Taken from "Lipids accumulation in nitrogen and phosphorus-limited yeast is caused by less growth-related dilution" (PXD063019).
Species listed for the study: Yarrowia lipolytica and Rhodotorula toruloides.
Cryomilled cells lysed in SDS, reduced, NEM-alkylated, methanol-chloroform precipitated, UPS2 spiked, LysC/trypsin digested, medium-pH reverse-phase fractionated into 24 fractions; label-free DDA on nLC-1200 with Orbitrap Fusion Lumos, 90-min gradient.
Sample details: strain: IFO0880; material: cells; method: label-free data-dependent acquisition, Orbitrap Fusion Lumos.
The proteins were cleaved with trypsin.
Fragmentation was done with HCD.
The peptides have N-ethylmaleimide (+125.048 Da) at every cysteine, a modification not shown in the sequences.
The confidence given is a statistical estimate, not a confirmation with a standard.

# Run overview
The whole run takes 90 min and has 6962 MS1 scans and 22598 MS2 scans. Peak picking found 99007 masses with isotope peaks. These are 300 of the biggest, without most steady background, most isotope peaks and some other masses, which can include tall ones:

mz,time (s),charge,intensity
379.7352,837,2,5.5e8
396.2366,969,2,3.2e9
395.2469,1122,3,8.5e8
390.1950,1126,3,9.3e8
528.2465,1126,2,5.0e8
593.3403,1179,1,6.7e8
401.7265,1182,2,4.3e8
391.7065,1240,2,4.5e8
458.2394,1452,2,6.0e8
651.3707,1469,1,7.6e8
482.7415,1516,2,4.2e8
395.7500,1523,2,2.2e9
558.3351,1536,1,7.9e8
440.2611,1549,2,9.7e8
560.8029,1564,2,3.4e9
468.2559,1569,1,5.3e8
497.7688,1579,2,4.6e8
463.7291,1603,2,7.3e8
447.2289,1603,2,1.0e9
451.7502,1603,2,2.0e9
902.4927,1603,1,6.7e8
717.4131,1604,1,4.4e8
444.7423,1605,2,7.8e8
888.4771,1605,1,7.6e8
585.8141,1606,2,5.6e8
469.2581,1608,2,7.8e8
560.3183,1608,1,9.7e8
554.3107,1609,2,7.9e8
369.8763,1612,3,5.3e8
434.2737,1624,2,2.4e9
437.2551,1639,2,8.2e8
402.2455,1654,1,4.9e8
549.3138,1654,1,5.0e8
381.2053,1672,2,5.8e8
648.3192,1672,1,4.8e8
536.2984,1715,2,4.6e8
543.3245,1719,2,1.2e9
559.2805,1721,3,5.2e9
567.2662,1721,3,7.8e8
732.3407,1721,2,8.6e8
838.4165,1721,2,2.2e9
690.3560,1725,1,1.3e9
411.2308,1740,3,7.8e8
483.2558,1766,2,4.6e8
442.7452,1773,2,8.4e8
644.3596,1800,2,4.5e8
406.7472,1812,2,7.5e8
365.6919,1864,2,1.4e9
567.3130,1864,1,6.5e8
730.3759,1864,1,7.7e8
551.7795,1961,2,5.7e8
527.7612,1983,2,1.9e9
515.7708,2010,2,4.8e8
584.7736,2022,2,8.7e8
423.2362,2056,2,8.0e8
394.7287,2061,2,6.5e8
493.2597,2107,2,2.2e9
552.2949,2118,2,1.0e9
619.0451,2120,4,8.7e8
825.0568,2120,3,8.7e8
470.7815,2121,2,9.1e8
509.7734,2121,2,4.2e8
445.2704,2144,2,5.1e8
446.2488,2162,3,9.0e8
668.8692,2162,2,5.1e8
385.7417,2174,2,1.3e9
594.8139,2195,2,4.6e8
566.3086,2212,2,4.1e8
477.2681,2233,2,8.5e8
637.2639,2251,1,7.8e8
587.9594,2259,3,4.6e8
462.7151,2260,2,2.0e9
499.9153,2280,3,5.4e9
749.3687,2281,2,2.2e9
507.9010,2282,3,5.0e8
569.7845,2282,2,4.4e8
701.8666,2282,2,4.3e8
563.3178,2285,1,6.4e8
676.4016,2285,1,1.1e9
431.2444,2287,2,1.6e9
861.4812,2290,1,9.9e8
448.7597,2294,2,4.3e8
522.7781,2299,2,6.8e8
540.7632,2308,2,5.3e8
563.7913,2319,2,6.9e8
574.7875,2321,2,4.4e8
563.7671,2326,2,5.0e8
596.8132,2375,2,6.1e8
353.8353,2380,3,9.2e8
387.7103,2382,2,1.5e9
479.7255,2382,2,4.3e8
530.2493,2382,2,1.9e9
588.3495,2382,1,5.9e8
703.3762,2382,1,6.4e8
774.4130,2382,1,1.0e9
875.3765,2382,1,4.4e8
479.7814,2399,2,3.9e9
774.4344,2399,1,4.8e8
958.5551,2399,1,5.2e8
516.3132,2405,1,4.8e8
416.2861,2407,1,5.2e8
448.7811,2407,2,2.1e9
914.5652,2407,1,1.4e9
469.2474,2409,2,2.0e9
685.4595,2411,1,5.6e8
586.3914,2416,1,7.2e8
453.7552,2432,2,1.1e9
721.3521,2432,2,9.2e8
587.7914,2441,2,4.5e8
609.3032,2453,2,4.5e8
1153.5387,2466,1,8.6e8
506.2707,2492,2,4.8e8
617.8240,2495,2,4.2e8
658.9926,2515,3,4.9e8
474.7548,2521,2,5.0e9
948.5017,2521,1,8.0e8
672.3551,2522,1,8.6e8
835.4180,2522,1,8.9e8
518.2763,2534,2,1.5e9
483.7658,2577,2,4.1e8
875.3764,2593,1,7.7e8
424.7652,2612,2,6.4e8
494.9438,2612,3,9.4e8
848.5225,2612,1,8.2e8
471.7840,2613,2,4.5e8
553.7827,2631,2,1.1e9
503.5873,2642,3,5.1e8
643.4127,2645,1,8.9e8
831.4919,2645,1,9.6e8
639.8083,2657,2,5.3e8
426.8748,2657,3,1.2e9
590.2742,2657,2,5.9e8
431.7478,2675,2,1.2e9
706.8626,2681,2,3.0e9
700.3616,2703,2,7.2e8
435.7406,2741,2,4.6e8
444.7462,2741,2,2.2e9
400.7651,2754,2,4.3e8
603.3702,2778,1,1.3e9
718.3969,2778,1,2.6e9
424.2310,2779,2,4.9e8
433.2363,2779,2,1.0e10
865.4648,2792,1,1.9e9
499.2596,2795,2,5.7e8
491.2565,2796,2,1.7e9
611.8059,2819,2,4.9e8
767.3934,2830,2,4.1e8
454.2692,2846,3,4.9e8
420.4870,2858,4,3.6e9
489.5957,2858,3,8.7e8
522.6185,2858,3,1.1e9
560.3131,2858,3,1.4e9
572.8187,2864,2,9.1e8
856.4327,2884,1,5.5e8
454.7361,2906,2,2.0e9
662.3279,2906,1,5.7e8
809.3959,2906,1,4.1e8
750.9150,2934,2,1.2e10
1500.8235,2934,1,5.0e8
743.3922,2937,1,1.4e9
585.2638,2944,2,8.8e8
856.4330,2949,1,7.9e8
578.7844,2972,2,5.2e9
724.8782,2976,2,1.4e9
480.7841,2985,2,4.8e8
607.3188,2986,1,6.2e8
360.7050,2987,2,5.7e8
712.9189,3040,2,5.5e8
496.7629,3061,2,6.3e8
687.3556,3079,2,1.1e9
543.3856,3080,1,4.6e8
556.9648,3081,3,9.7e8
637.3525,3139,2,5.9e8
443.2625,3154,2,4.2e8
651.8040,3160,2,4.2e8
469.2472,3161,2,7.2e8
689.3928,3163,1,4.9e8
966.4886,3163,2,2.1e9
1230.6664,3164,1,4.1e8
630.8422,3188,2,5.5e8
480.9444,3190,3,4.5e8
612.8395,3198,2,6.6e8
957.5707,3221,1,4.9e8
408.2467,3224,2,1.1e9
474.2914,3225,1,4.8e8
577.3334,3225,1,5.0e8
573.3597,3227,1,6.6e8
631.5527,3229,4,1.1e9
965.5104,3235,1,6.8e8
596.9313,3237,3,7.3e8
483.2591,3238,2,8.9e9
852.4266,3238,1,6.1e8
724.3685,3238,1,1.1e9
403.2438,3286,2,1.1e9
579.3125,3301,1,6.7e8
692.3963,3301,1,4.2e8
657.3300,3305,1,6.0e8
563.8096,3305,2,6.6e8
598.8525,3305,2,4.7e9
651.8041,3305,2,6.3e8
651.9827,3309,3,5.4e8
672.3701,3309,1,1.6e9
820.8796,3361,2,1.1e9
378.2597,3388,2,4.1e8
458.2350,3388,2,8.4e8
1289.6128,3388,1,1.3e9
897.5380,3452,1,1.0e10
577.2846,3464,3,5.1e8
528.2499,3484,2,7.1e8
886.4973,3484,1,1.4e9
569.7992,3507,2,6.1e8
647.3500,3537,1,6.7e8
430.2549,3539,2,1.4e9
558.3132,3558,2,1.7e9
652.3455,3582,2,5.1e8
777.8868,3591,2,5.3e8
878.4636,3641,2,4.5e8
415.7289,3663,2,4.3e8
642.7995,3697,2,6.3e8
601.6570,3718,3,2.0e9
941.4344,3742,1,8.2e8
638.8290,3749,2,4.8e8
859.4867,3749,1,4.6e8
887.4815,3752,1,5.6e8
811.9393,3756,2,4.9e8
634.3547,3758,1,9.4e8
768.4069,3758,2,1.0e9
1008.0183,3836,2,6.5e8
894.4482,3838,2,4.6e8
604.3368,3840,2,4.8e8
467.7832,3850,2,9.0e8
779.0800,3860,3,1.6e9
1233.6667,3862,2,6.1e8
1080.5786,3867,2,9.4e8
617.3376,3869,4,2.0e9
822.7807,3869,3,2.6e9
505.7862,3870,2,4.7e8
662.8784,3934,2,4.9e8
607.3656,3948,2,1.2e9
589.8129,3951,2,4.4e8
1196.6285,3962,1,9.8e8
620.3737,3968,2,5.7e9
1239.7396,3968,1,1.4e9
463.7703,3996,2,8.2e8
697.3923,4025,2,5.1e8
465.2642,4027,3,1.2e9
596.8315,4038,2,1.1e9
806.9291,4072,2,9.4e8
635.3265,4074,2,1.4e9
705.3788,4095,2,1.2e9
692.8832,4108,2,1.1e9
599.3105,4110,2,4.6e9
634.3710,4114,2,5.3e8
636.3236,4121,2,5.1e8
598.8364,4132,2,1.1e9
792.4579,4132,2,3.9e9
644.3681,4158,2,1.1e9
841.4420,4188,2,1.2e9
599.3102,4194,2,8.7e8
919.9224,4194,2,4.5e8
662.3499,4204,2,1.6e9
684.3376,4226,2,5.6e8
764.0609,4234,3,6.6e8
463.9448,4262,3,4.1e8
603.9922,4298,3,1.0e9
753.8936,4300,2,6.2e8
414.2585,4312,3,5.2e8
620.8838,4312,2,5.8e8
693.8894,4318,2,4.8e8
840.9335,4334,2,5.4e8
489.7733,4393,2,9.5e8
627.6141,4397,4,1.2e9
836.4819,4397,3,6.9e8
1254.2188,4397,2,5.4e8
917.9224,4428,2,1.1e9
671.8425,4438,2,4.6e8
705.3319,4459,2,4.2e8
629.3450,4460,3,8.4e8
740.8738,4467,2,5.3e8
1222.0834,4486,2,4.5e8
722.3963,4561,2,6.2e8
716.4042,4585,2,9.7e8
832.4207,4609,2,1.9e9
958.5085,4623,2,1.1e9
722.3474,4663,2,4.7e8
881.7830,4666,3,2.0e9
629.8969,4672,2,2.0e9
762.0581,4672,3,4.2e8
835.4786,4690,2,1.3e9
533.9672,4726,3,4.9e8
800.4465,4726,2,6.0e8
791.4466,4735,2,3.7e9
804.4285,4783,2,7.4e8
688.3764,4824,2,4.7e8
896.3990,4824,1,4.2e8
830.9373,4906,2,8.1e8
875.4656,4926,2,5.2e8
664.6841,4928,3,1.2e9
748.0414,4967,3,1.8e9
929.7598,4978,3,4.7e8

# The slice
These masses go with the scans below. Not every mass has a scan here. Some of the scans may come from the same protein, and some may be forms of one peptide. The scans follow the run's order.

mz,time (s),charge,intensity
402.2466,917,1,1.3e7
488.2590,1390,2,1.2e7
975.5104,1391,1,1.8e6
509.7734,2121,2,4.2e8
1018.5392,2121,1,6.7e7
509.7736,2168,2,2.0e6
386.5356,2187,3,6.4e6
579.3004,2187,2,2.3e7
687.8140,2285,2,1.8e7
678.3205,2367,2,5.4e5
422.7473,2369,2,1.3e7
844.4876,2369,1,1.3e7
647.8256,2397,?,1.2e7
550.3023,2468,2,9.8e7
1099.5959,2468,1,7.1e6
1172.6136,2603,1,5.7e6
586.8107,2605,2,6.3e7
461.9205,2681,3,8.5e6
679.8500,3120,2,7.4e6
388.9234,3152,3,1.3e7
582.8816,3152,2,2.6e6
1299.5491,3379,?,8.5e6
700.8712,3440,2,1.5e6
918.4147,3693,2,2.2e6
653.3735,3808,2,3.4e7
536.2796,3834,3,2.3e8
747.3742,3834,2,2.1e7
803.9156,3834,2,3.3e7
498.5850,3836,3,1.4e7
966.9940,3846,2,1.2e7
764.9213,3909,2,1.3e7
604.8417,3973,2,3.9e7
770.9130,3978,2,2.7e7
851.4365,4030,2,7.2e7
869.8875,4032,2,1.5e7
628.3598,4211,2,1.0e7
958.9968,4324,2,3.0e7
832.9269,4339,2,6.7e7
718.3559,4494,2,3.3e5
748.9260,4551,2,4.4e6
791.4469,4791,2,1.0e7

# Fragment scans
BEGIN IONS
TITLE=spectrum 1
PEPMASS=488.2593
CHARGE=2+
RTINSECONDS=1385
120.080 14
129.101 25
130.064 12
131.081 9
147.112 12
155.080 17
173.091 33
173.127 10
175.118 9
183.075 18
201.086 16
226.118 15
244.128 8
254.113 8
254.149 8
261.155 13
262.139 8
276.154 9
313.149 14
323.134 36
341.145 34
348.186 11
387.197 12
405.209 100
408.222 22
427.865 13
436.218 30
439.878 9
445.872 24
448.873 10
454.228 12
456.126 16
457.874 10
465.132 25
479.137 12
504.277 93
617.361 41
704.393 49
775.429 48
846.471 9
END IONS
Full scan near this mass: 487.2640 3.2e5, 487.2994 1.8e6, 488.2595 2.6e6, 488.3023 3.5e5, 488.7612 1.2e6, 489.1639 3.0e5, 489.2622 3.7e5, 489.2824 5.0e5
First choice: EAASLVGSNK 99%
Interpreted peaks: y4 405.209 | y5 504.277 | y7 704.393 | y8 775.429 | y6 617.361 | b4-H2O 341.145 | a2 173.091 | y1-H2O 129.101 | b2-H2O 183.075 | b2 201.086 | y2 261.155 | y1 147.112 | b5-H2O 454.228 | y4-H2O 387.197 | y3 348.186 | y9 846.471 | a3 244.128 | b3-H2O 254.113

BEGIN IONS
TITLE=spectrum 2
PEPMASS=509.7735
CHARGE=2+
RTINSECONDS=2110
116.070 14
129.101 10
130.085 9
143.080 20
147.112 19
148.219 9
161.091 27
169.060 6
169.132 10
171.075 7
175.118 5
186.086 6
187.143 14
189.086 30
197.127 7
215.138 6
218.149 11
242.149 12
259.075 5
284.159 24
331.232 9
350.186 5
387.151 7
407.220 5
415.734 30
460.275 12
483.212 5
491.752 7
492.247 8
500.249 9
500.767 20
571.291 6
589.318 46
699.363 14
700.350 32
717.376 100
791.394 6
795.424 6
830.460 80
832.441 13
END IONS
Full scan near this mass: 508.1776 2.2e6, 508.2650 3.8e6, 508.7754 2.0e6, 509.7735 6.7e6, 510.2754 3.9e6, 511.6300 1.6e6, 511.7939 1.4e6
First choice: STIQEELAK 99%
Interpreted peaks: y6 717.376 | y7 830.460 | y5 589.318 | y6-NH3 700.350 | y7++ 415.734 | b2 189.086 | a2 161.091 | b3-H2O 284.159 | parent-H2O++ 500.767 | y1 147.112 | y6-H2O 699.363 | internal-TI-CO 187.143 | y4 460.275 | internal-IQ 242.149 | y2 218.149 | y1-H2O 129.101 | y3 331.232 | y1-NH3 130.085 | b2-H2O 171.075 | internal-QEE 387.151 | internal-TI-H2O 197.127 | internal-TI 215.138 | y6-H2O++ 350.186 | y7-NH3++ 407.220

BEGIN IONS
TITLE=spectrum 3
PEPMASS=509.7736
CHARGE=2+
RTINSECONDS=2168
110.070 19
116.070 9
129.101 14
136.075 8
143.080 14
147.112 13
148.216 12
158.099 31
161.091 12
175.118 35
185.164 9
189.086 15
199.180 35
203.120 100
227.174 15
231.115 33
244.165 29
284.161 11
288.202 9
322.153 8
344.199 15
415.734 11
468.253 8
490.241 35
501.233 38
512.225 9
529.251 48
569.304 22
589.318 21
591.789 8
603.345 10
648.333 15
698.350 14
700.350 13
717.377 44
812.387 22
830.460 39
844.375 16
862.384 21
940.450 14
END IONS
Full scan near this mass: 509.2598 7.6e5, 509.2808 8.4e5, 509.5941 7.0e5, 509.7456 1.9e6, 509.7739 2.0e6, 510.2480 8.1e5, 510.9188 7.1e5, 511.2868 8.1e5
The same precursor as scan 2. Shared peaks include scan 2's b2, y1, y5, y6, y7 and y7++.
First choice: STIQEELAK 98%
Interpreted peaks: y6 717.377 | y7 830.460 | y5 589.318 | b2 189.086 | y1-H2O 129.101 | y1 147.112 | y6-NH3 700.350 | a2 161.091 | y7++ 415.734 | b3-H2O 284.161

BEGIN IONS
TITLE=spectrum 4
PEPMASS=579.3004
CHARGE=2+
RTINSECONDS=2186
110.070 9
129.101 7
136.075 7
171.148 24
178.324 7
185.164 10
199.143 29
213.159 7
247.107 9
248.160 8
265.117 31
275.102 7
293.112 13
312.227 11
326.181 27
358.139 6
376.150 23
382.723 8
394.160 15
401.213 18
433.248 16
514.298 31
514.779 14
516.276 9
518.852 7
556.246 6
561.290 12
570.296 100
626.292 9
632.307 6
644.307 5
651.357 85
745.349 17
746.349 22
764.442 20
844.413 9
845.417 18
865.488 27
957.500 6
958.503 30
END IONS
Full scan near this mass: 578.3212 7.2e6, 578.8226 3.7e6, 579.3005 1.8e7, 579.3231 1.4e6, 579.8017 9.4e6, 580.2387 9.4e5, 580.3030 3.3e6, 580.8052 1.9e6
First choice: EYTIHLH[Oxidation]TK 85%
Interpreted peaks: parent-H2O++ 570.296 | y5 651.357 | y4 514.298 | a2 265.117 | y7 865.488 | y5++ 326.181 | b3-H2O 376.150 | y6 764.442 | y3 401.213 | y7++ 433.248 | b3 394.160 | y8++ 514.779 | b2 293.112 | immonium H 110.070 | b5-H2O 626.292 | y6++ 382.723 | y2 248.160 | y1-H2O 129.101 | b2-H2O 275.102 | immonium Y 136.075 | b5 644.307

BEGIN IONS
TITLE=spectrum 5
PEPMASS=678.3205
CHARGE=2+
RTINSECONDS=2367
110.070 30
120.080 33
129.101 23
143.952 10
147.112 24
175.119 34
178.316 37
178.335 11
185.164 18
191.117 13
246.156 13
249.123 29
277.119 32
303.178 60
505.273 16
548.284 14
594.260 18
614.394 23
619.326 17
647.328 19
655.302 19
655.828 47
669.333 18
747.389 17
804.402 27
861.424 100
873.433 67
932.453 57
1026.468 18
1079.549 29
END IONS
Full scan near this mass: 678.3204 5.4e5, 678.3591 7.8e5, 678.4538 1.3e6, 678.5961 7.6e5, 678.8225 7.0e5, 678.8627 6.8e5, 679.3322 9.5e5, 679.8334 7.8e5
First choice: EFFAGGGNATGTAR 98%
Interpreted peaks: y10 861.424 | y11 932.453 | y1 175.119 | immonium F 120.080 | b2 277.119 | a2 249.123 | y9 804.402 | y5 505.273 | y2 246.156

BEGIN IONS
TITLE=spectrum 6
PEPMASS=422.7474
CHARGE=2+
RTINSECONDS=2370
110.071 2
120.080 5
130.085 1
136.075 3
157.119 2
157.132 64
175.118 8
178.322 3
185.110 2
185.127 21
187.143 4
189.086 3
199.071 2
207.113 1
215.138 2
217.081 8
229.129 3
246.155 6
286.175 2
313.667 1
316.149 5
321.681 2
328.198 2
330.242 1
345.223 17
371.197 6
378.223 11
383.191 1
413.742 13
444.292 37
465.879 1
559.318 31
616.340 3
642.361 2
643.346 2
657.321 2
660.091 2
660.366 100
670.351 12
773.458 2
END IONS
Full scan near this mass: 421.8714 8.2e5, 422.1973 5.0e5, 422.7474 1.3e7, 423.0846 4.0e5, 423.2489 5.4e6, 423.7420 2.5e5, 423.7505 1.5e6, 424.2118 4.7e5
First choice: ALTDVVAR 99%
Interpreted peaks: y6 660.366 | a2 157.132 | y4 444.292 | y5 559.318 | b2 185.127 | y3 345.223 | parent-H2O++ 413.742 | y7-H2O++ 378.223 | y1 175.118 | internal-TD 217.081 | y2 246.155 | internal-TDV 316.149 | internal-LT-CO 187.143 | y2-NH3 229.129 | internal-TD-CO 189.086 | b3 286.175 | y6-H2O++ 321.681 | y7 773.458 | internal-LT 215.138 | y3-NH3 328.198 | y6-H2O 642.361 | y6-NH3 643.346 | internal-TD-H2O 199.071 | b4-H2O 383.191

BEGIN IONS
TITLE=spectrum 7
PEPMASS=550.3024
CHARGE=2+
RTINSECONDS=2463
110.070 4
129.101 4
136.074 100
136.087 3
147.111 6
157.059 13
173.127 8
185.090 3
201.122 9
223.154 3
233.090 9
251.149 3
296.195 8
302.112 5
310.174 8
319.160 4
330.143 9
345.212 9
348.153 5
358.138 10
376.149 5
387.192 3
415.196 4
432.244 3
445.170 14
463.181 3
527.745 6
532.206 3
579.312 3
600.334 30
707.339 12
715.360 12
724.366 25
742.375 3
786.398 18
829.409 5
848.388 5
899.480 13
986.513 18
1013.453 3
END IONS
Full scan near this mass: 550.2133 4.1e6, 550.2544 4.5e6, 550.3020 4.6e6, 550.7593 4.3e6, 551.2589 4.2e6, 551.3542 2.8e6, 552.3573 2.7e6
First choice: ISLADPSAPTK 98%
Interpreted peaks: y6 600.334 | y10 986.513 | y8 786.398 | y9 899.480 | y7 715.360 | y3 345.212 | b2 201.122 | a2 173.127 | b3-H2O 296.195 | y1 147.111 | y1-H2O 129.101 | b6-H2O 579.312

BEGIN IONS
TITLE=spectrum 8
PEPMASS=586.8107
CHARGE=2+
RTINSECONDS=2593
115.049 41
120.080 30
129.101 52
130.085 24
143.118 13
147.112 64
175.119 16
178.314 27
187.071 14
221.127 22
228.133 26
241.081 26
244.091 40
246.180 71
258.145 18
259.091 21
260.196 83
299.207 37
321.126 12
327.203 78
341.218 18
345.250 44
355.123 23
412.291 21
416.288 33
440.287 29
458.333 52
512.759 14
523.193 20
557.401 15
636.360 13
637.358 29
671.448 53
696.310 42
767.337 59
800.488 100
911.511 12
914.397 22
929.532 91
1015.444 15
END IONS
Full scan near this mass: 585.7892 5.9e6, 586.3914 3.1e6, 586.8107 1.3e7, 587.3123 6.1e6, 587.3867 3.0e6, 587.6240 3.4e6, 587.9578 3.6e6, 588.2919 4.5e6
First choice: GGEEENVLVVK 99%
Interpreted peaks: y7 800.488 | y8 929.532 | internal-NVL 327.203 | y2 246.180 | y1 147.112 | y6 671.448 | y1-H2O 129.101 | y4 458.333 | y3 345.250 | b2 115.049 | b3 244.091 | internal-EE-H2O 241.081 | y1-NH3 130.085 | b4-H2O 355.123 | internal-EE 259.091 | y5 557.401 | internal-GE 187.071 | y8-H2O 911.511
Likely interfering peptide: GVTFASEMSSR, 2+, precursor 586.27. Ions: y1 175.119 | b3 258.145 | y7 767.337 | y8 914.397 | y9 1015.444

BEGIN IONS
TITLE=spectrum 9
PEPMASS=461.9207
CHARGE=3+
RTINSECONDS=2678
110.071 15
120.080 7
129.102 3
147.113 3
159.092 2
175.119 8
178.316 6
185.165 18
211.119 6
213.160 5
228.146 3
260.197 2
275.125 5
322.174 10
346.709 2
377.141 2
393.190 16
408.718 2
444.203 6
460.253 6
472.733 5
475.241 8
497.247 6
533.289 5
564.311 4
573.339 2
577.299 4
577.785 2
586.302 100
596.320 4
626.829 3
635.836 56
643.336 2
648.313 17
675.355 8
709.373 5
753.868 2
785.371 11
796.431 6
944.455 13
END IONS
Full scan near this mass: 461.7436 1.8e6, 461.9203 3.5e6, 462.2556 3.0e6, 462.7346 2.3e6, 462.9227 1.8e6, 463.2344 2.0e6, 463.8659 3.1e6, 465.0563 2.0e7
First choice: LVARPGDSLWNR 99%
Interpreted peaks: y10++ 586.302 | y11++ 635.836 | a2 185.165 | y8 944.455 | y3 475.241 | y5 675.355 | y1 175.119 | b8 796.431 | b2 213.160 | y8++ 472.733 | b11-H2O++ 596.320 | y10-H2O++ 577.299 | internal-AR 228.146 | y11-H2O++ 626.829 | y10-NH3++ 577.785 | immonium W 159.092

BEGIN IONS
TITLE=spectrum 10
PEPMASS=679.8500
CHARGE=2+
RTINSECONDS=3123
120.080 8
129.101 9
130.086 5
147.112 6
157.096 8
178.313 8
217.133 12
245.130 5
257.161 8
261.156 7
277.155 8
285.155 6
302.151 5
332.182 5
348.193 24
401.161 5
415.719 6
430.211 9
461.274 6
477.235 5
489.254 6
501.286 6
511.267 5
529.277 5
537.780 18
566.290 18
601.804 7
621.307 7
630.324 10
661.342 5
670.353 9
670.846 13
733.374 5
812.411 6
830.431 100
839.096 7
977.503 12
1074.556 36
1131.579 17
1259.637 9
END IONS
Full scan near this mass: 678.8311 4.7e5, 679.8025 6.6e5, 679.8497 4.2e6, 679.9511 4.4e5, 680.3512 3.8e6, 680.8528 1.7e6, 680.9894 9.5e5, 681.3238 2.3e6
First choice: VGAGPFPTEQ[Deamidated]LNK 80% / VGAGPFPTEQLN[Deamidated]K 15%
Localization is not certain.
Interpreted peaks, assuming the first: y7 830.431 | y9 1074.556 | y10++ 566.290 | y9++ 537.780 | y10 1131.579 | parent-H2O++ 670.846 | internal-PF-CO 217.133 | y8 977.503 | y12++ 630.324 | y12 1259.637 | a2 129.101 | b2 157.096 | a4 257.161 | immonium F 120.080 | y12-H2O++ 621.307 | y11++ 601.804 | y2 261.156 | a6 501.286 | b4 285.155 | y1 147.112 | y7++ 415.719 | y8++ 489.254 | y7-H2O 812.411 | y1-NH3 130.086 | internal-PF 245.130 | y6 733.374 | b6 529.277 | b6-H2O 511.267 | internal-GPF 302.151

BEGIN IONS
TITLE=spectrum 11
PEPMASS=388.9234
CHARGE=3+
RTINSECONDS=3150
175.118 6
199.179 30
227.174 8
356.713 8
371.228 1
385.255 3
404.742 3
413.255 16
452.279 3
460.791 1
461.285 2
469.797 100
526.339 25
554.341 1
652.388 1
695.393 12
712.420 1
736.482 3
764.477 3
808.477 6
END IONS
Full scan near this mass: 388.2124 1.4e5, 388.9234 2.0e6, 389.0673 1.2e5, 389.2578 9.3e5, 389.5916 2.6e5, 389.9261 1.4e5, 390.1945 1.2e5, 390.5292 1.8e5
First choice: LILLGNRPIR 99%
Interpreted peaks: y8++ 469.797 | a2 199.179 | y9++ 526.339 | y7++ 413.255 | y6-NH3 695.393 | b2 227.174 | y6++ 356.713 | y1 175.118 | y7-NH3 808.477 | y3 385.255 | y7-NH3++ 404.742 | y8-NH3++ 461.285 | y6 712.420

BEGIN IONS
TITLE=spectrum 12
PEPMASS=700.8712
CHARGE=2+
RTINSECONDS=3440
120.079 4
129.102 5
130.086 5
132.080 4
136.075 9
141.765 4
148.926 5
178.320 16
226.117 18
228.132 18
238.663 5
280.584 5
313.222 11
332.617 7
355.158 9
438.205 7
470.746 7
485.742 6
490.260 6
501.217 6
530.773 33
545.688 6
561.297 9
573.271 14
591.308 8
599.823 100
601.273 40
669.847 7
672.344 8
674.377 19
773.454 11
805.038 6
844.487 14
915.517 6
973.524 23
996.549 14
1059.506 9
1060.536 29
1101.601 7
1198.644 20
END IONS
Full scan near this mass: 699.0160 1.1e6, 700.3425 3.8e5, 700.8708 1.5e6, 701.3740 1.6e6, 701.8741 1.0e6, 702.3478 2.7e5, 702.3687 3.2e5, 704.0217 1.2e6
First choice: TTPQEAVLASVER 99%
Interpreted peaks: y11++ 599.823 | y9 973.524 | y11 1198.644 | y6 674.377 | y8 844.487 | y7 773.454 | y5 561.297 | internal-PQE 355.158 | y11-NH3++ 591.308 | y10 1101.601 | y4 490.260

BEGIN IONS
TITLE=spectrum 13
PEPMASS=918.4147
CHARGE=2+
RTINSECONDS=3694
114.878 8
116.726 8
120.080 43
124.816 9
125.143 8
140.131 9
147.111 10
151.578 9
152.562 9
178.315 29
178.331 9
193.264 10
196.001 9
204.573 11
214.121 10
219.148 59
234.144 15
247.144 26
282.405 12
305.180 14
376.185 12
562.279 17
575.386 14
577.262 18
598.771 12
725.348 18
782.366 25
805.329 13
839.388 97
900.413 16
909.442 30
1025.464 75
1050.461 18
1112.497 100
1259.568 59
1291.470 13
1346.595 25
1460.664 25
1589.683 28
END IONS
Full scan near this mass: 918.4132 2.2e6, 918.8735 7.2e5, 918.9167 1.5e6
First choice: FVENSFSWGGYQEASK 99%
Interpreted peaks: y10 1112.497 | y8 839.388 | y9 1025.464 | a2 219.148 | y11 1259.568 | immonium F 120.080 | y14 1589.683 | b2 247.144 | y7 782.366 | y12 1346.595 | b5 577.262 | y6 725.348 | y5 562.279 | y2 234.144 | y3 305.180 | b3 376.185 | y1 147.111

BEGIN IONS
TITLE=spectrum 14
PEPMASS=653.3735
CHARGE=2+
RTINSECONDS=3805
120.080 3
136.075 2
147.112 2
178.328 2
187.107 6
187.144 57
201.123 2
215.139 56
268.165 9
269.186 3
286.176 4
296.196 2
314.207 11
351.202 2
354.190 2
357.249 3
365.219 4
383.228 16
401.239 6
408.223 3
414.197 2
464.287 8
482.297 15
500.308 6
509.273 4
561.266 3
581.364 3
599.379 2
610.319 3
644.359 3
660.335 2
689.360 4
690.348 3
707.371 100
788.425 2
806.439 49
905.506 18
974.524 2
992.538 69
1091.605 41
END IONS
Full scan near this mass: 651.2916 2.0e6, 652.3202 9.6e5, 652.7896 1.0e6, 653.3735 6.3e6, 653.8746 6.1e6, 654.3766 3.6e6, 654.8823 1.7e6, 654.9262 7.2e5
First choice: TLVSVVPTTNFK 99%
Interpreted peaks: y6 707.371 | y9 992.538 | a2 187.144 | b2 215.139 | y7 806.439 | y10 1091.605 | y8 905.506 | b4-H2O 383.228 | b5-H2O 482.297 | b3 314.207 | internal-VSV-H2O 268.165 | b4 401.239 | internal-VS 187.107 | b5 500.308 | y6-H2O 689.360 | internal-VSV 286.176 | y4 509.273 | y6-NH3 690.348 | immonium F 120.080 | internal-PTTNF 561.266 | y3 408.223 | y5 610.319 | b6-H2O 581.364 | b6 599.379 | y1 147.112 | y6++ 354.190 | internal-PTTN 414.197 | y9-H2O 974.524 | y7-H2O 788.425 | b3-H2O 296.196

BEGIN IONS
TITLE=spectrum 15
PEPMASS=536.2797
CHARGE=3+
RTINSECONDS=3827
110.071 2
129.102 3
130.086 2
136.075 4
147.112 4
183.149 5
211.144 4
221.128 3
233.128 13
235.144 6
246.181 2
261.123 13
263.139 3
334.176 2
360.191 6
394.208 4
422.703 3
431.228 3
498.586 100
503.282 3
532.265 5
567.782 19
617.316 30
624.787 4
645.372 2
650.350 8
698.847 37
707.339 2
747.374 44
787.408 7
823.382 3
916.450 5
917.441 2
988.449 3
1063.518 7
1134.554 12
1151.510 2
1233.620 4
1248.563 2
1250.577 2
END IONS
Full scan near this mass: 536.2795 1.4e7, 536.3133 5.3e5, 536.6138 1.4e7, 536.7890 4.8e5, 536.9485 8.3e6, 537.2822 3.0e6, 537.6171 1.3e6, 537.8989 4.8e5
First choice: IPYVAFEHFEQVK 99%
Interpreted peaks: y12+++ 498.586 | y12++ 747.374 | y11++ 698.847 | y10++ 617.316 | y9++ 567.782 | internal-PY-CO 233.128 | internal-PY 261.123 | y9 1134.554 | y5 650.350 | y6 787.408 | y8 1063.518 | internal-PYV 360.191 | internal-YV-CO 235.144 | y8++ 532.265 | y7 916.450 | a2 183.149 | y1 147.112 | y10 1233.620 | y6++ 394.208 | immonium Y 136.075 | b2 211.144 | y4 503.282 | internal-YV 263.139 | internal-PYVA 431.228 | y1-H2O 129.102 | immonium H 110.071 | internal-PYVAFE 707.339 | y2 246.181 | y1-NH3 130.086 | internal-YVA 334.176

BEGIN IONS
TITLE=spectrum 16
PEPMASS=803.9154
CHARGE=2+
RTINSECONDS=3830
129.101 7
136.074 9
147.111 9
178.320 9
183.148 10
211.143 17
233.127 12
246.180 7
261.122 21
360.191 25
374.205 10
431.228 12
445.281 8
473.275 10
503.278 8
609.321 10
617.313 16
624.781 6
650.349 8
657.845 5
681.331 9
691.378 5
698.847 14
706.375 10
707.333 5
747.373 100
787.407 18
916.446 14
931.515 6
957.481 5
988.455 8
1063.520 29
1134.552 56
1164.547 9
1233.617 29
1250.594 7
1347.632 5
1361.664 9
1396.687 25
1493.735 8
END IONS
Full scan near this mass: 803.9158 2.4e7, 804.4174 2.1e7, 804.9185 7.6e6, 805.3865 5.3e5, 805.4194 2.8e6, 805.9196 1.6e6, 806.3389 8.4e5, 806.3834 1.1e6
The same neutral mass as scan 15, at another charge and at about the same time. Shared peaks include that scan's y4, y5, y6, y7, y8, y9, y11++ and y12++.
First choice: IPYVAFEHFEQVK 99%
Interpreted peaks: y12++ 747.373 | y9 1134.552 | y8 1063.520 | y11 1396.687 | internal-PYV 360.191 | internal-PY 261.122 | y6 787.407 | b2 211.143 | y11++ 698.847 | y7 916.446 | internal-PYVA 431.228 | internal-PY-CO 233.127 | a2 183.148 | b4 473.275 | b3 374.205 | y1 147.111 | immonium Y 136.074 | b11++ 681.331 | y5 650.349 | y4 503.278 | a4 445.281 | y12 1493.735 | y2 246.180 | y1-H2O 129.101 | b6 691.378 | internal-PYVAFE 707.333 | b8 957.481

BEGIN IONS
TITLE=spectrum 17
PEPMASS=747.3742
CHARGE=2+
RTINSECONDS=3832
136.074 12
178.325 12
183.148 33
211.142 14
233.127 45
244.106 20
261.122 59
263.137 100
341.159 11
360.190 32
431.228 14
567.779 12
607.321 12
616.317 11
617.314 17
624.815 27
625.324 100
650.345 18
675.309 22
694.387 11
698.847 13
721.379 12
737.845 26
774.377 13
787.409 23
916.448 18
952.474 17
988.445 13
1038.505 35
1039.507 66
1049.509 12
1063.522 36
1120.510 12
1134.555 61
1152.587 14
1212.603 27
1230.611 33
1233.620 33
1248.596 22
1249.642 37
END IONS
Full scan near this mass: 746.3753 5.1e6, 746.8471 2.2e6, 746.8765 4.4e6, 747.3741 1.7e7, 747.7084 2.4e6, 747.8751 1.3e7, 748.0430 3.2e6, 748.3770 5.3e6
Compared with scan 16, this peptide measures about 113.08 Da lighter. The two peak together, so the shorter may have broken off the longer in the ion source. Shared peaks include scan 16's y5, y6, y7, y8, y9 and y11++. Shifted by that mass: that scan's b3 to 261.122 (b2 here), b4 to 360.190 (b3 here).
First choice: PYVAFEHFEQVK 99%
Interpreted peaks: y9 1134.555 | b2 261.122 | a2 233.127 | y8 1063.522 | y10 1233.620 | b3 360.190 | y6 787.409 | y7 916.448 | y5 650.345 | y10++ 617.314 | b4 431.228 | y11++ 698.847 | b9 1120.510 | immonium Y 136.074 | y9++ 567.779

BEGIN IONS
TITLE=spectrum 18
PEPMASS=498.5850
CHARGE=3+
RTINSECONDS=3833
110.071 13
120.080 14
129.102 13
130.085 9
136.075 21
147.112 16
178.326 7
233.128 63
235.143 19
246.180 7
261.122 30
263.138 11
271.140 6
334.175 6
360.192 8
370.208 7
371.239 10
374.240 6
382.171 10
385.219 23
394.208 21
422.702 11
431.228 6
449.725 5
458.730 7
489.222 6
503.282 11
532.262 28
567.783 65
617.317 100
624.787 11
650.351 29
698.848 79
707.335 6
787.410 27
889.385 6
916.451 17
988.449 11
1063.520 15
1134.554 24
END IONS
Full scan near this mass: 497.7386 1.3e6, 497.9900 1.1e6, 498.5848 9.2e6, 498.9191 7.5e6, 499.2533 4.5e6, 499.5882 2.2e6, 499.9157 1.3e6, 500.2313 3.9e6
The same neutral mass as scan 17, at another charge and at about the same time. The peaks in common include scan 17's y5, y6, y7, y8, y9, y9++, y10++ and y11++.
First choice: PYVAFEHFEQVK 99%
Interpreted peaks: y10++ 617.317 | y11++ 698.848 | y9++ 567.783 | a2 233.128 | b2 261.122 | y5 650.351 | y8++ 532.262 | y6 787.410 | y9 1134.554 | immonium Y 136.075 | y6++ 394.208 | internal-YV-CO 235.143 | y7 916.451 | y1 147.112 | y8 1063.520 | immonium F 120.080 | y1-H2O 129.102 | immonium H 110.071 | b7++ 422.702 | y4 503.282 | b10++ 624.787 | internal-YV 263.138 | y1-NH3 130.085 | b3 360.192 | y2 246.180 | y7++ 458.730 | internal-YVA 334.175 | b6 707.335 | b4 431.228 | y3 374.240 | y7-H2O++ 449.725

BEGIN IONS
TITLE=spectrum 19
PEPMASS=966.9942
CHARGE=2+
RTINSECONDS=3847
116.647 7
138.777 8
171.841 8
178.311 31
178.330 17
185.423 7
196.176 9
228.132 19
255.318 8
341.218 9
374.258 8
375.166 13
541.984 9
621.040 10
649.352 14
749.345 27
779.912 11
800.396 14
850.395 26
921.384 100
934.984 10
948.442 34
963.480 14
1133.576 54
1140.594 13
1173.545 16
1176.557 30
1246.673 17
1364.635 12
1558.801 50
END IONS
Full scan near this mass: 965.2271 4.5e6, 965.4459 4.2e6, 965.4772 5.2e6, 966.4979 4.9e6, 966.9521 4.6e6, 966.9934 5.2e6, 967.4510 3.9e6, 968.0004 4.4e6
First choice: AGVM[Oxidation]PSQIGIITPYEGQR 90%
Interpreted peaks: y10 1133.576 | y14 1558.801 | y6 749.345 | y7 850.395 | b3 228.132 | y11 1246.673 | y8 963.480 | b8 800.396 | b4 375.166 | y14++ 779.912 | parent-CH4SO++ 934.984

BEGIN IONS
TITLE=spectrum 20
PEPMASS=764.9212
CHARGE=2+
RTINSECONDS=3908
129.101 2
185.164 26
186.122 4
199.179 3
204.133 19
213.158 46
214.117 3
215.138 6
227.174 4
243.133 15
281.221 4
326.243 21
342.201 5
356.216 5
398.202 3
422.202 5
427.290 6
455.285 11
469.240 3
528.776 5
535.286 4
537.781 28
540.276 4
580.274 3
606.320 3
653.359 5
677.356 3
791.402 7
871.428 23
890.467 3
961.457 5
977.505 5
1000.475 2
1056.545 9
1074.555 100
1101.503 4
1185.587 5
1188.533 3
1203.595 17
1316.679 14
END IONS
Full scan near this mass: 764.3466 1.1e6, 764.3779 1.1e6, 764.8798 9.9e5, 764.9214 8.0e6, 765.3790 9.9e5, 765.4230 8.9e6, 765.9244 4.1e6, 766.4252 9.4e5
First choice: VLLEPSVNAAIW[Dioxidation]GK 90%
Interpreted peaks: y10 1074.555 | b2 213.158 | y10++ 537.781 | a2 185.164 | b3 326.243 | y2 204.133 | y11 1203.595 | internal-LE 243.133 | y12 1316.679 | b4 455.285 | y10-H2O 1056.545 | y7 791.402 | a4 427.290 | internal-LE-CO 215.138 | y9 977.505 | y3 422.202 | internal-LLE 356.216 | y10-H2O++ 528.776 | y11-H2O 1185.587 | y2-H2O 186.122 | internal-PSVNAA 540.276 | internal-LL 227.174 | y4 535.286 | y5 606.320 | y8 890.467 | internal-LL-CO 199.179 | internal-PSVNA 469.240 | y6 677.356 | internal-PSVN 398.202 | internal-VN 214.117 | y1-H2O 129.101

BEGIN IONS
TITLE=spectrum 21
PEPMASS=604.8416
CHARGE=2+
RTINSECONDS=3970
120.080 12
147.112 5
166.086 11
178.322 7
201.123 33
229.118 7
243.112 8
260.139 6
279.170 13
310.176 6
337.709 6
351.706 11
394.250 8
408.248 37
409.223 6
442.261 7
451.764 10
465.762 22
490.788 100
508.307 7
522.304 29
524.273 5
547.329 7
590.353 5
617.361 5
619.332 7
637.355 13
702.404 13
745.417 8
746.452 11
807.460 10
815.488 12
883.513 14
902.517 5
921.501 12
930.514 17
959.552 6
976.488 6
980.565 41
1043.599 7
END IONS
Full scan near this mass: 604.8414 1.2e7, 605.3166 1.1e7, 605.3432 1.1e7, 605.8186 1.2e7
First choice: DLPHRPTILF 99%
Interpreted peaks: y8++ 490.788 | y8 980.565 | a2 201.123 | b9++ 522.304 | b8++ 465.762 | b8 930.514 | y7 883.513 | y2 279.170 | internal-PHRPTI 702.404 | immonium F 120.080 | y6 746.452 | y1 166.086 | y7++ 442.261 | b5 619.332 | b9 1043.599 | b2 229.118 | y9++ 547.329 | b7++ 409.223 | a8 902.517 | y5 590.353

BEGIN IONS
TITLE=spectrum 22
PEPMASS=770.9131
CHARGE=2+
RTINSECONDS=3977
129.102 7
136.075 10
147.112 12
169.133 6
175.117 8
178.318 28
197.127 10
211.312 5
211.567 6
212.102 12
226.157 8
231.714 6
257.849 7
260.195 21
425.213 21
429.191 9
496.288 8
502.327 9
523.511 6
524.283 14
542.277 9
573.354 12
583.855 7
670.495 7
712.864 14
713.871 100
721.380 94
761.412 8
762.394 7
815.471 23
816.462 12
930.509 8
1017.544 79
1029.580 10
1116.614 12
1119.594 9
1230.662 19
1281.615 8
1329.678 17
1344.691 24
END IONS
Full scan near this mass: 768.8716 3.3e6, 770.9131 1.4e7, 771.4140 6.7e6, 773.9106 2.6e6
First choice: VPNNVSDEIALELK 99%
Interpreted peaks: y13++ 721.380 | y9 1017.544 | y12 1344.691 | y7 815.471 | b4 425.213 | y2 260.195 | y11 1230.662 | y13-NH3++ 712.864 | b5 524.283 | y10 1116.614 | y5 573.354 | internal-PN 212.102 | y1 147.112 | b2 197.127 | y4 502.327 | b12 1281.615 | a5 496.288 | y8 930.509 | y1-H2O 129.102 | parent-NH3++ 762.394 | a2 169.133

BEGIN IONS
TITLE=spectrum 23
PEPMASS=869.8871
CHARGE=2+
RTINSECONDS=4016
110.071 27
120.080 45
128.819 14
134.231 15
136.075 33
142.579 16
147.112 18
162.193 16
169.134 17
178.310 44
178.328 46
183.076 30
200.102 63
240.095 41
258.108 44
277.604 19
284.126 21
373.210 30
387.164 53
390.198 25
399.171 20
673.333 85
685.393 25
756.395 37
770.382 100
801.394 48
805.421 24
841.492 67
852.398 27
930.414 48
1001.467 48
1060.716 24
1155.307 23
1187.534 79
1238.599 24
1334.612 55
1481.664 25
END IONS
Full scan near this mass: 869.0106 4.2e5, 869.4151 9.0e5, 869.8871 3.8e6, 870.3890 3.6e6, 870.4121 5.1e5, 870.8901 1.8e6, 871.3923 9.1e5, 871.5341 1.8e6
First choice: EQFFGEAEGAPWDAGK 99%
Interpreted peaks: y6 673.333 | y12 1187.534 | y13 1334.612 | b3-H2O 387.164 | y10 1001.467 | y9 930.414 | y8 801.394 | immonium F 120.080 | b2 258.108 | b2-H2O 240.095 | y14 1481.664 | y4 390.198 | y1 147.112

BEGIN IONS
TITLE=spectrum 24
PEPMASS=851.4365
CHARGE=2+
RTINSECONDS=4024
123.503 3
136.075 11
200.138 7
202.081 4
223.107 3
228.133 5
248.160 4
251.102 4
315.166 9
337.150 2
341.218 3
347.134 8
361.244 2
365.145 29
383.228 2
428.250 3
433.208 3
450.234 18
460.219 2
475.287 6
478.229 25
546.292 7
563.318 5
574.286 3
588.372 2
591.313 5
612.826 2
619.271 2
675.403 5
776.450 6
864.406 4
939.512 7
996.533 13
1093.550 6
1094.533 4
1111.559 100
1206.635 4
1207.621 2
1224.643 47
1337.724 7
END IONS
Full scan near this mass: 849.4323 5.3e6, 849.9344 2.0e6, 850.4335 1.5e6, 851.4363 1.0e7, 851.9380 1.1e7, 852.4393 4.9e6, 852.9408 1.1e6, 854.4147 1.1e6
First choice: YSNLIN[Deamidated]GYTSLNLTK 99%
Interpreted peaks: y10 1111.559 | y11 1224.643 | b3 365.145 | b4 478.229 | a4 450.234 | y9 996.533 | immonium Y 136.075 | internal-SNL 315.166 | b3-H2O 347.134 | internal-NL-CO 200.138 | y12 1337.724 | y8 939.512 | y4 475.287 | y7 776.450 | y10-H2O 1093.550 | b5 591.313 | a5 563.318 | internal-NL 228.133 | y6 675.403 | y10-NH3 1094.533 | y11-H2O 1206.635 | y2 248.160 | b2 251.102 | internal-SN 202.081 | internal-NLI 341.218 | internal-SNLI 428.250 | a2 223.107 | b5-NH3 574.286 | b4-H2O 460.219 | y11++ 612.826 | y3 361.244 | y5 588.372 | y11-NH3 1207.621 | a3 337.150

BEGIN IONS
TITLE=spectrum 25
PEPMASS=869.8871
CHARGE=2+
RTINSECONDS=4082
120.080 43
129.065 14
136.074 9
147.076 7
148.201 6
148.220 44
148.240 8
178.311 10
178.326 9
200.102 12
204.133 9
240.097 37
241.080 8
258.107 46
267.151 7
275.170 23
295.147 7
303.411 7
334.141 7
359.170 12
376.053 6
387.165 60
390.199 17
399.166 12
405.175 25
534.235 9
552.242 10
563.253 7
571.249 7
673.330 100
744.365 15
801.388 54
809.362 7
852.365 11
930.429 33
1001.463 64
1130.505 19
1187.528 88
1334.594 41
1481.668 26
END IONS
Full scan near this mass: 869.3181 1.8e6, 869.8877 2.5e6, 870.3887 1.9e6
The same precursor as scan 23. Shared peaks include scan 23's y4, y6, y8, y9, y10, y12, y13 and y14.
First choice: EQFFGEAEGAPWDAGK 99%
Interpreted peaks: y6 673.330 | y12 1187.528 | y10 1001.463 | b3-H2O 387.165 | y8 801.388 | b2 258.107 | immonium F 120.080 | y13 1334.594 | b2-H2O 240.097 | y9 930.429 | y14 1481.668 | b3 405.175 | y3 275.170 | y11 1130.505 | y4 390.199 | y7 744.365 | internal-GA 129.065 | internal-PWD 399.166 | b4 552.242 | y2 204.133 | b4-H2O 534.235 | b2-NH3 241.080 | internal-FGE 334.141

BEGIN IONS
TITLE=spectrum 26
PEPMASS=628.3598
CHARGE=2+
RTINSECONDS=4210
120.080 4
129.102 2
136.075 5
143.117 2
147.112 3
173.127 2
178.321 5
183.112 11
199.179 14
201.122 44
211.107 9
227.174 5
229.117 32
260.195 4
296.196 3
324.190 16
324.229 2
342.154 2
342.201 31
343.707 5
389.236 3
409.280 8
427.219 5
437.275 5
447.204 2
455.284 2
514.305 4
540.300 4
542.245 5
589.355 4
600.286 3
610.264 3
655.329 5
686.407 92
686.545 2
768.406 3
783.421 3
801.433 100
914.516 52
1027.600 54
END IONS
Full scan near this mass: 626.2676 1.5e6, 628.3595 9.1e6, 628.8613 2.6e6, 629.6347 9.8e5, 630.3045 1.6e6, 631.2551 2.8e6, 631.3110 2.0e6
First choice: EVLIDPSLEIK 99%
Interpreted peaks: y7 801.433 | y6 686.407 | y9 1027.600 | y8 914.516 | a2 201.122 | b2 229.117 | b3 342.201 | b3-H2O 324.190 | internal-LI-CO 199.179 | b2-H2O 211.107 | y6++ 343.707 | internal-LI 227.174 | b4-H2O 437.275 | internal-PSLE 427.219 | y9++ 514.305 | internal-PSLEI 540.300 | y2 260.195 | y5 589.355 | y1 147.112 | y3 389.236 | y7-H2O 783.421 | y1-H2O 129.102 | b4 455.284

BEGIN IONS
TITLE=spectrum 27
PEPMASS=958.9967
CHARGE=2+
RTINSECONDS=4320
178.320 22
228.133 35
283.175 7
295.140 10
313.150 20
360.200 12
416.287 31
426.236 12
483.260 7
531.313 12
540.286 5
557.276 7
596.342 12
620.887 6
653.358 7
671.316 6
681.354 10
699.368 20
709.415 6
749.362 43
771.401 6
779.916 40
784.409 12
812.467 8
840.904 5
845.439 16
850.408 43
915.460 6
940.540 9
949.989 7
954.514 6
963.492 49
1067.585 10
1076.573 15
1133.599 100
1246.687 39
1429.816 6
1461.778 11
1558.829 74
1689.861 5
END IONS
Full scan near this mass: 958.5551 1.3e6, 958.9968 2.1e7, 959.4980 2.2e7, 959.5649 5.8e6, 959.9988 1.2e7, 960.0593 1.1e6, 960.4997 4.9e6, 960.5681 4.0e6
Compared with scan 19, the neutral mass is about 15.99 Da lighter. Recurring here: scan 19's b3, y6, y7, y8, y10, y11, y14 and y14++. Moved by the same mass: that scan's b8 to 784.409.
First choice: AGVMPSQIGIITPYEGQR 99%
Interpreted peaks: y10 1133.599 | y14 1558.829 | y8 963.492 | y6 749.362 | y7 850.408 | y14++ 779.916 | y11 1246.687 | b3 228.133 | internal-PSQ 313.150 | y15++ 845.439 | y9 1076.573 | internal-PSQIGI 596.342 | y3 360.200 | b8 784.409 | internal-PSQI 426.236 | y13 1461.778 | b11 1067.585 | internal-PSQ-H2O 295.140 | parent-H2O++ 949.989 | internal-PSQIG 483.260 | b10 954.514 | b7 671.316 | y14-NH3++ 771.401 | y15 1689.861

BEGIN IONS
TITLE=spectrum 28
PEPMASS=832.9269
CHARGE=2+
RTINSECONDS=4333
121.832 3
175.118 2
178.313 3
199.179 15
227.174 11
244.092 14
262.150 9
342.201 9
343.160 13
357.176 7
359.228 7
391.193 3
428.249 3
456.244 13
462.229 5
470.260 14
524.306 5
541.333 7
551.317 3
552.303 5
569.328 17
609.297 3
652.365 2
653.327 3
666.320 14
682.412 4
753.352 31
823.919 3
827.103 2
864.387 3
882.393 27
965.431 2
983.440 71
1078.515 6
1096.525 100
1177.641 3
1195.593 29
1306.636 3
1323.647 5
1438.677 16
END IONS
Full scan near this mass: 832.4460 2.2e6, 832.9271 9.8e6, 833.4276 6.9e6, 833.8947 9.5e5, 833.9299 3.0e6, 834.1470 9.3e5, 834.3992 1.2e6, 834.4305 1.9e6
First choice: LLDQVLTESGFAESR 99%
Interpreted peaks: y10 1096.525 | y9 983.440 | y7 753.352 | y11 1195.593 | y8 882.393 | b5 569.328 | y13 1438.677 | a2 199.179 | y6 666.320 | b4 470.260 | internal-DQ 244.092 | internal-DQV 343.160 | internal-LDQV 456.244 | b2 227.174 | y2 262.150 | b3 342.201 | internal-LDQ 357.176 | a5 541.333 | y10-H2O 1078.515 | y12 1323.647 | y4 462.229 | b5-NH3 552.303 | b6 682.412 | parent-H2O++ 823.919 | y5 609.297 | y8-H2O 864.387 | y3 391.193 | b5-H2O 551.317 | y12-H2O++ 653.327 | y1 175.118 | y9-H2O 965.431

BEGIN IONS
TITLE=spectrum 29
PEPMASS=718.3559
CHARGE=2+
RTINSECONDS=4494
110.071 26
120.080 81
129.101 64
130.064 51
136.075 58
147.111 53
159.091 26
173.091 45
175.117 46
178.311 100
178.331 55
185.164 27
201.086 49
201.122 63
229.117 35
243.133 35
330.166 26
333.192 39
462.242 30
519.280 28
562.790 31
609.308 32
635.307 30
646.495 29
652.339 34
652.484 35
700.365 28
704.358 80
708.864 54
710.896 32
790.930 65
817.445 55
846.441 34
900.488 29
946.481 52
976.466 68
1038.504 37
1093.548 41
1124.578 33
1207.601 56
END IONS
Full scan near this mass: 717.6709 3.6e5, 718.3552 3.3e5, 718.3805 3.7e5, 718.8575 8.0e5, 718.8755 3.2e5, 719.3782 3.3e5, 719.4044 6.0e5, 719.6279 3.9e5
First choice: DLGGFELSEEALR 95%
Interpreted peaks: immonium F 120.080 | y6 704.358 | a2 201.122 | y11 1207.601 | y7 817.445 | y8 946.481 | y1 175.117 | y9 1093.548 | b2 229.117 | y12-NH3++ 652.339 | internal-ELS 330.166

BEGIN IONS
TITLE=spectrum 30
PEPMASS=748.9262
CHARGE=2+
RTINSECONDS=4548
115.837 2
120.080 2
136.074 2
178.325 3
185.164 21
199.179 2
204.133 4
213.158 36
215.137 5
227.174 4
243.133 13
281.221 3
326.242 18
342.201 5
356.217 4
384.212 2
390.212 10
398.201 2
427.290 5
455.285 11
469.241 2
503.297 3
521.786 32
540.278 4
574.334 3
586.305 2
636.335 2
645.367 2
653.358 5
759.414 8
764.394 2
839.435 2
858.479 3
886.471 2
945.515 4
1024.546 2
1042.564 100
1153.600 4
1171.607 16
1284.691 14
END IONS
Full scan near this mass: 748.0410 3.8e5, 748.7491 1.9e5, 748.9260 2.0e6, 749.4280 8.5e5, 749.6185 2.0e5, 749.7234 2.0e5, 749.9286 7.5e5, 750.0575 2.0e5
Relative to scan 20, this peptide measures about 31.99 Da lighter. Shared peaks include scan 20's b2, b3, b4 and y2. Moved by the same mass: that scan's y3 to 390.212, y4 to 503.297, y5 to 574.334, y6 to 645.367, y7 to 759.414.
First choice: VLLEPSVNAAIWGK 99%
Interpreted peaks: y10 1042.564 | b2 213.158 | y10++ 521.786 | a2 185.164 | b3 326.242 | y11 1171.607 | y12 1284.691 | internal-LE 243.133 | b4 455.285 | y3 390.212 | y7 759.414 | internal-LE-CO 215.137 | a4 427.290 | y9 945.515 | internal-PSVNAA 540.278 | internal-LLE 356.217 | y2 204.133 | internal-LL 227.174 | y11-H2O 1153.600 | y4 503.297 | y8 858.479 | y5 574.334 | internal-LL-CO 199.179 | y6 645.367 | y11++ 586.305 | internal-PSVNA 469.241 | y10-H2O 1024.546 | internal-PSVN 398.201

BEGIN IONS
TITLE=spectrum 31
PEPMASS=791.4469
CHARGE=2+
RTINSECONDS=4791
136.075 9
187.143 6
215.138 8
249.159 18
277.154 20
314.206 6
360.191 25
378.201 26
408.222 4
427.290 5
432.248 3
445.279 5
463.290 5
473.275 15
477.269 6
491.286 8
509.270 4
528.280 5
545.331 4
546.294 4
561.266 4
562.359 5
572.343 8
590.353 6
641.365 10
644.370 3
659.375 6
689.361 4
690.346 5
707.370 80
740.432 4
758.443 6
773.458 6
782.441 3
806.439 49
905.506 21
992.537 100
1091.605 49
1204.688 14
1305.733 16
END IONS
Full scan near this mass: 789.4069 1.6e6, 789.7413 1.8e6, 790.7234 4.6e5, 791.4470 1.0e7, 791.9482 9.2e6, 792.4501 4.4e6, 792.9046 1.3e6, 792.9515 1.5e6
Against scan 14, this peptide measures about 276.15 Da heavier. Recurring here: scan 14's y3, y4, y6, y7, y8, y9 and y10. Shifted by that mass: scan 14's b2 to 491.286 (b4 here), b3 to 590.353 (b5 here).
First choice: LYTLVSVVPTTNFK 99%
Interpreted peaks: y9 992.537 | y6 707.370 | y7 806.439 | y10 1091.605 | b3 378.201 | b3-H2O 360.191 | y8 905.506 | b2 277.154 | a2 249.159 | y12 1305.733 | b4-H2O 473.275 | y11 1204.688 | immonium Y 136.075 | internal-TL 215.138 | b4 491.286 | b5-H2O 572.343 | b5 590.353 | internal-TL-CO 187.143 | b7-H2O 758.443 | b6-H2O 659.375 | internal-YTLV 477.269 | internal-TLV 314.206 | a5 562.359 | y6-NH3 690.346 | a4 463.290 | y4 509.270 | y3 408.222 | y6-H2O 689.361 | internal-PTTNF 561.266 | parent-H2O++ 782.441 | y12-H2O++ 644.370

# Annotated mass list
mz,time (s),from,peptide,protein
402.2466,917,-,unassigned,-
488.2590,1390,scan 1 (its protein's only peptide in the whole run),EAASLVGSNK,5'-3' exoribonuclease (A0A0K3CBL7) (rests on one peptide)
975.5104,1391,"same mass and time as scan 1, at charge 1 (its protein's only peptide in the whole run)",EAASLVGSNK,5'-3' exoribonuclease (A0A0K3CBL7) (rests on one peptide)
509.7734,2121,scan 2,STIQEELAK,HAD-like domain-containing protein (A0A0K3CV83)
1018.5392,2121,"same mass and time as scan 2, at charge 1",STIQEELAK,HAD-like domain-containing protein (A0A0K3CV83)
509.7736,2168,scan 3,STIQEELAK,HAD-like domain-containing protein (A0A0K3CV83)
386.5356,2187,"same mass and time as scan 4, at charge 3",EYTIHLH[Oxidation]TK,BY PROTMAP: gi|472586916|gb|EMS24415.1| large subunit ribosomal protein L31e [Rhodosporidium toruloides NP11] gi|647394905|emb|CDR36140.1| RHTO0S01e15148g1_1 [Rhodosporidium toruloides] (A0A0K3C8A6)
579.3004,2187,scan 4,EYTIHLH[Oxidation]TK,BY PROTMAP: gi|472586916|gb|EMS24415.1| large subunit ribosomal protein L31e [Rhodosporidium toruloides NP11] gi|647394905|emb|CDR36140.1| RHTO0S01e15148g1_1 [Rhodosporidium toruloides] (A0A0K3C8A6)
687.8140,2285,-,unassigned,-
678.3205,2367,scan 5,EFFAGGGNATGTAR,Phosphoglycerate mutase (A0A2S9ZYD9)
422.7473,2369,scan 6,ALTDVVAR,BY PROTMAP: gi|472586916|gb|EMS24415.1| large subunit ribosomal protein L31e [Rhodosporidium toruloides NP11] gi|647394905|emb|CDR36140.1| RHTO0S01e15148g1_1 [Rhodosporidium toruloides] (A0A0K3C8A6)
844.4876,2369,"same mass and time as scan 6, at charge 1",ALTDVVAR,BY PROTMAP: gi|472586916|gb|EMS24415.1| large subunit ribosomal protein L31e [Rhodosporidium toruloides NP11] gi|647394905|emb|CDR36140.1| RHTO0S01e15148g1_1 [Rhodosporidium toruloides] (A0A0K3C8A6)
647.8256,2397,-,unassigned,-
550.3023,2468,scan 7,ISLADPSAPTK,FGENESH: predicted gene_9.268 protein (A0A0K3CPE4)
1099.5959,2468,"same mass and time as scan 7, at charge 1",ISLADPSAPTK,FGENESH: predicted gene_9.268 protein (A0A0K3CPE4)
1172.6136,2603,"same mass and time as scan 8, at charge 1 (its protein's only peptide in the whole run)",GGEEENVLVVK,BY PROTMAP: gi|472583631|gb|EMS21264.1| histone-binding protein [Rhodosporidium toruloides NP11] gi|647396993|emb|CDR39760.1| RHTO0S04e08856g1_1 [Rhodosporidium toruloides] (A0A0K3C7N8) (rests on one peptide)
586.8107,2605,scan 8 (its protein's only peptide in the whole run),GGEEENVLVVK,BY PROTMAP: gi|472583631|gb|EMS21264.1| histone-binding protein [Rhodosporidium toruloides NP11] gi|647396993|emb|CDR39760.1| RHTO0S04e08856g1_1 [Rhodosporidium toruloides] (A0A0K3C7N8) (rests on one peptide)
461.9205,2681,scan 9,LVARPGDSLWNR,rRNA adenine N(6)-methyltransferase (A0A2S9ZZ63)
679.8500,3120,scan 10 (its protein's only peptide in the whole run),VGAGPFPTEQ[Deamidated]LNK (site uncertain),Adenylosuccinate synthetase (A0A2T0AFH0) (rests on one peptide)
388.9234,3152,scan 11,LILLGNRPIR,BY PROTMAP: gi|342320526|gb|EGU12466.1| ATP dependent helicase [Rhodotorula glutinis ATCC 204091] (A0A0K3CH32)
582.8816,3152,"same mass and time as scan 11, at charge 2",LILLGNRPIR,BY PROTMAP: gi|342320526|gb|EGU12466.1| ATP dependent helicase [Rhodotorula glutinis ATCC 204091] (A0A0K3CH32)
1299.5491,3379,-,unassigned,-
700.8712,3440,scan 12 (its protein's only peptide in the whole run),TTPQEAVLASVER,Myosin-binding domain-containing protein (A0A0K3CDJ2) (rests on one peptide)
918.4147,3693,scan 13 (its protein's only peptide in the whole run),FVENSFSWGGYQEASK,KU80 (rests on one peptide)
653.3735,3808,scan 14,TLVSVVPTTNFK,BY PROTMAP: gi|472586916|gb|EMS24415.1| large subunit ribosomal protein L31e [Rhodosporidium toruloides NP11] gi|647394905|emb|CDR36140.1| RHTO0S01e15148g1_1 [Rhodosporidium toruloides] (A0A0K3C8A6)
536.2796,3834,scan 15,IPYVAFEHFEQVK,HAD-like domain-containing protein (A0A0K3CV83)
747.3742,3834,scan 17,PYVAFEHFEQVK,HAD-like domain-containing protein (A0A0K3CV83)
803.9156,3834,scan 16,IPYVAFEHFEQVK,HAD-like domain-containing protein (A0A0K3CV83)
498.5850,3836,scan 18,PYVAFEHFEQVK,HAD-like domain-containing protein (A0A0K3CV83)
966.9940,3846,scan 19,AGVM[Oxidation]PSQIGIITPYEGQR,BY PROTMAP: gi|342320526|gb|EGU12466.1| ATP dependent helicase [Rhodotorula glutinis ATCC 204091] (A0A0K3CH32)
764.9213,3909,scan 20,VLLEPSVNAAIW[Dioxidation]GK,BY PROTMAP: gi|472586916|gb|EMS24415.1| large subunit ribosomal protein L31e [Rhodosporidium toruloides NP11] gi|647394905|emb|CDR36140.1| RHTO0S01e15148g1_1 [Rhodosporidium toruloides] (A0A0K3C8A6)
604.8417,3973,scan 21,DLPHRPTILF,HAD-like domain-containing protein (A0A0K3CV83)
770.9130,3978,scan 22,VPNNVSDEIALELK,BY PROTMAP: gi|342320526|gb|EGU12466.1| ATP dependent helicase [Rhodotorula glutinis ATCC 204091] (A0A0K3CH32)
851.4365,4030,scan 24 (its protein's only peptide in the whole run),YSNLIN[Deamidated]GYTSLNLTK,Adenylosuccinate synthetase (A0A2T0AFH0) (rests on one peptide)
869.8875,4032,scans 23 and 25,EQFFGEAEGAPWDAGK,Phosphoglycerate mutase (A0A2S9ZYD9)
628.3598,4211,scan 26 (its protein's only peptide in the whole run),EVLIDPSLEIK,Mitochondrial DNA polymerase catalytic subunit (A0A0K3CFF8) (rests on one peptide)
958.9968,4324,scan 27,AGVMPSQIGIITPYEGQR,BY PROTMAP: gi|342320526|gb|EGU12466.1| ATP dependent helicase [Rhodotorula glutinis ATCC 204091] (A0A0K3CH32)
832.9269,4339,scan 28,LLDQVLTESGFAESR,rRNA adenine N(6)-methyltransferase (A0A2S9ZZ63)
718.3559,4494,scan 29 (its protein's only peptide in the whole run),DLGGFELSEEALR,Cytoplasmic protein (A0A0K3CBQ8) (rests on one peptide)
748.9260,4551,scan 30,VLLEPSVNAAIWGK,BY PROTMAP: gi|472586916|gb|EMS24415.1| large subunit ribosomal protein L31e [Rhodosporidium toruloides NP11] gi|647394905|emb|CDR36140.1| RHTO0S01e15148g1_1 [Rhodosporidium toruloides] (A0A0K3C8A6)
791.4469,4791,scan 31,LYTLVSVVPTTNFK,BY PROTMAP: gi|472586916|gb|EMS24415.1| large subunit ribosomal protein L31e [Rhodosporidium toruloides NP11] gi|647394905|emb|CDR36140.1| RHTO0S01e15148g1_1 [Rhodosporidium toruloides] (A0A0K3C8A6)

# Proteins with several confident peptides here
- Scans 2, 3, 15, 16, 17, 18 and 21: 4 peptides of HAD-like domain-containing protein (FGENESH: predicted gene_16.98, A0A0K3CV83). These scans cover residues 171-180, 218-230 and 241-249 of its 250 residues.
- Scans 4, 6, 14, 20, 30 and 31: 5 peptides of BY PROTMAP: gi|472586916|gb|EMS24415.1| large subunit ribosomal protein L31e [Rhodosporidium toruloides NP11] gi|647394905|emb|CDR36140.1| RHTO0S01e15148g1_1 [Rhodosporidium toruloides] (FGENESH: predicted gene_1.698, A0A0K3C8A6). These scans cover residues 15-31, 61-74 and 103-116 of its 127 residues.
- Scans 5, 23 and 25: 2 peptides of Phosphoglycerate mutase (AAT19DRAFT_10898, A0A2S9ZYD9). These scans cover residues 174-189 and 439-452 of its 453 residues.
- Scans 9 and 28: 2 peptides of rRNA adenine N(6)-methyltransferase (AAT19DRAFT_10596, A0A2S9ZZ63). These scans cover residues 171-182 and 283-297 of its 321 residues.
- Scans 10 and 24: 2 peptides of Adenylosuccinate synthetase (AAT19DRAFT_12170, A0A2T0AFH0). These scans cover residues 280-292 and 324-338 of its 435 residues.
- Scans 11, 19, 22 and 27: 3 peptides of BY PROTMAP: gi|342320526|gb|EGU12466.1| ATP dependent helicase [Rhodotorula glutinis ATCC 204091] (FGENESH: predicted gene_7.148, A0A0K3CH32). These scans cover residues 375-388, 681-690 and 776-793 of its 1086 residues.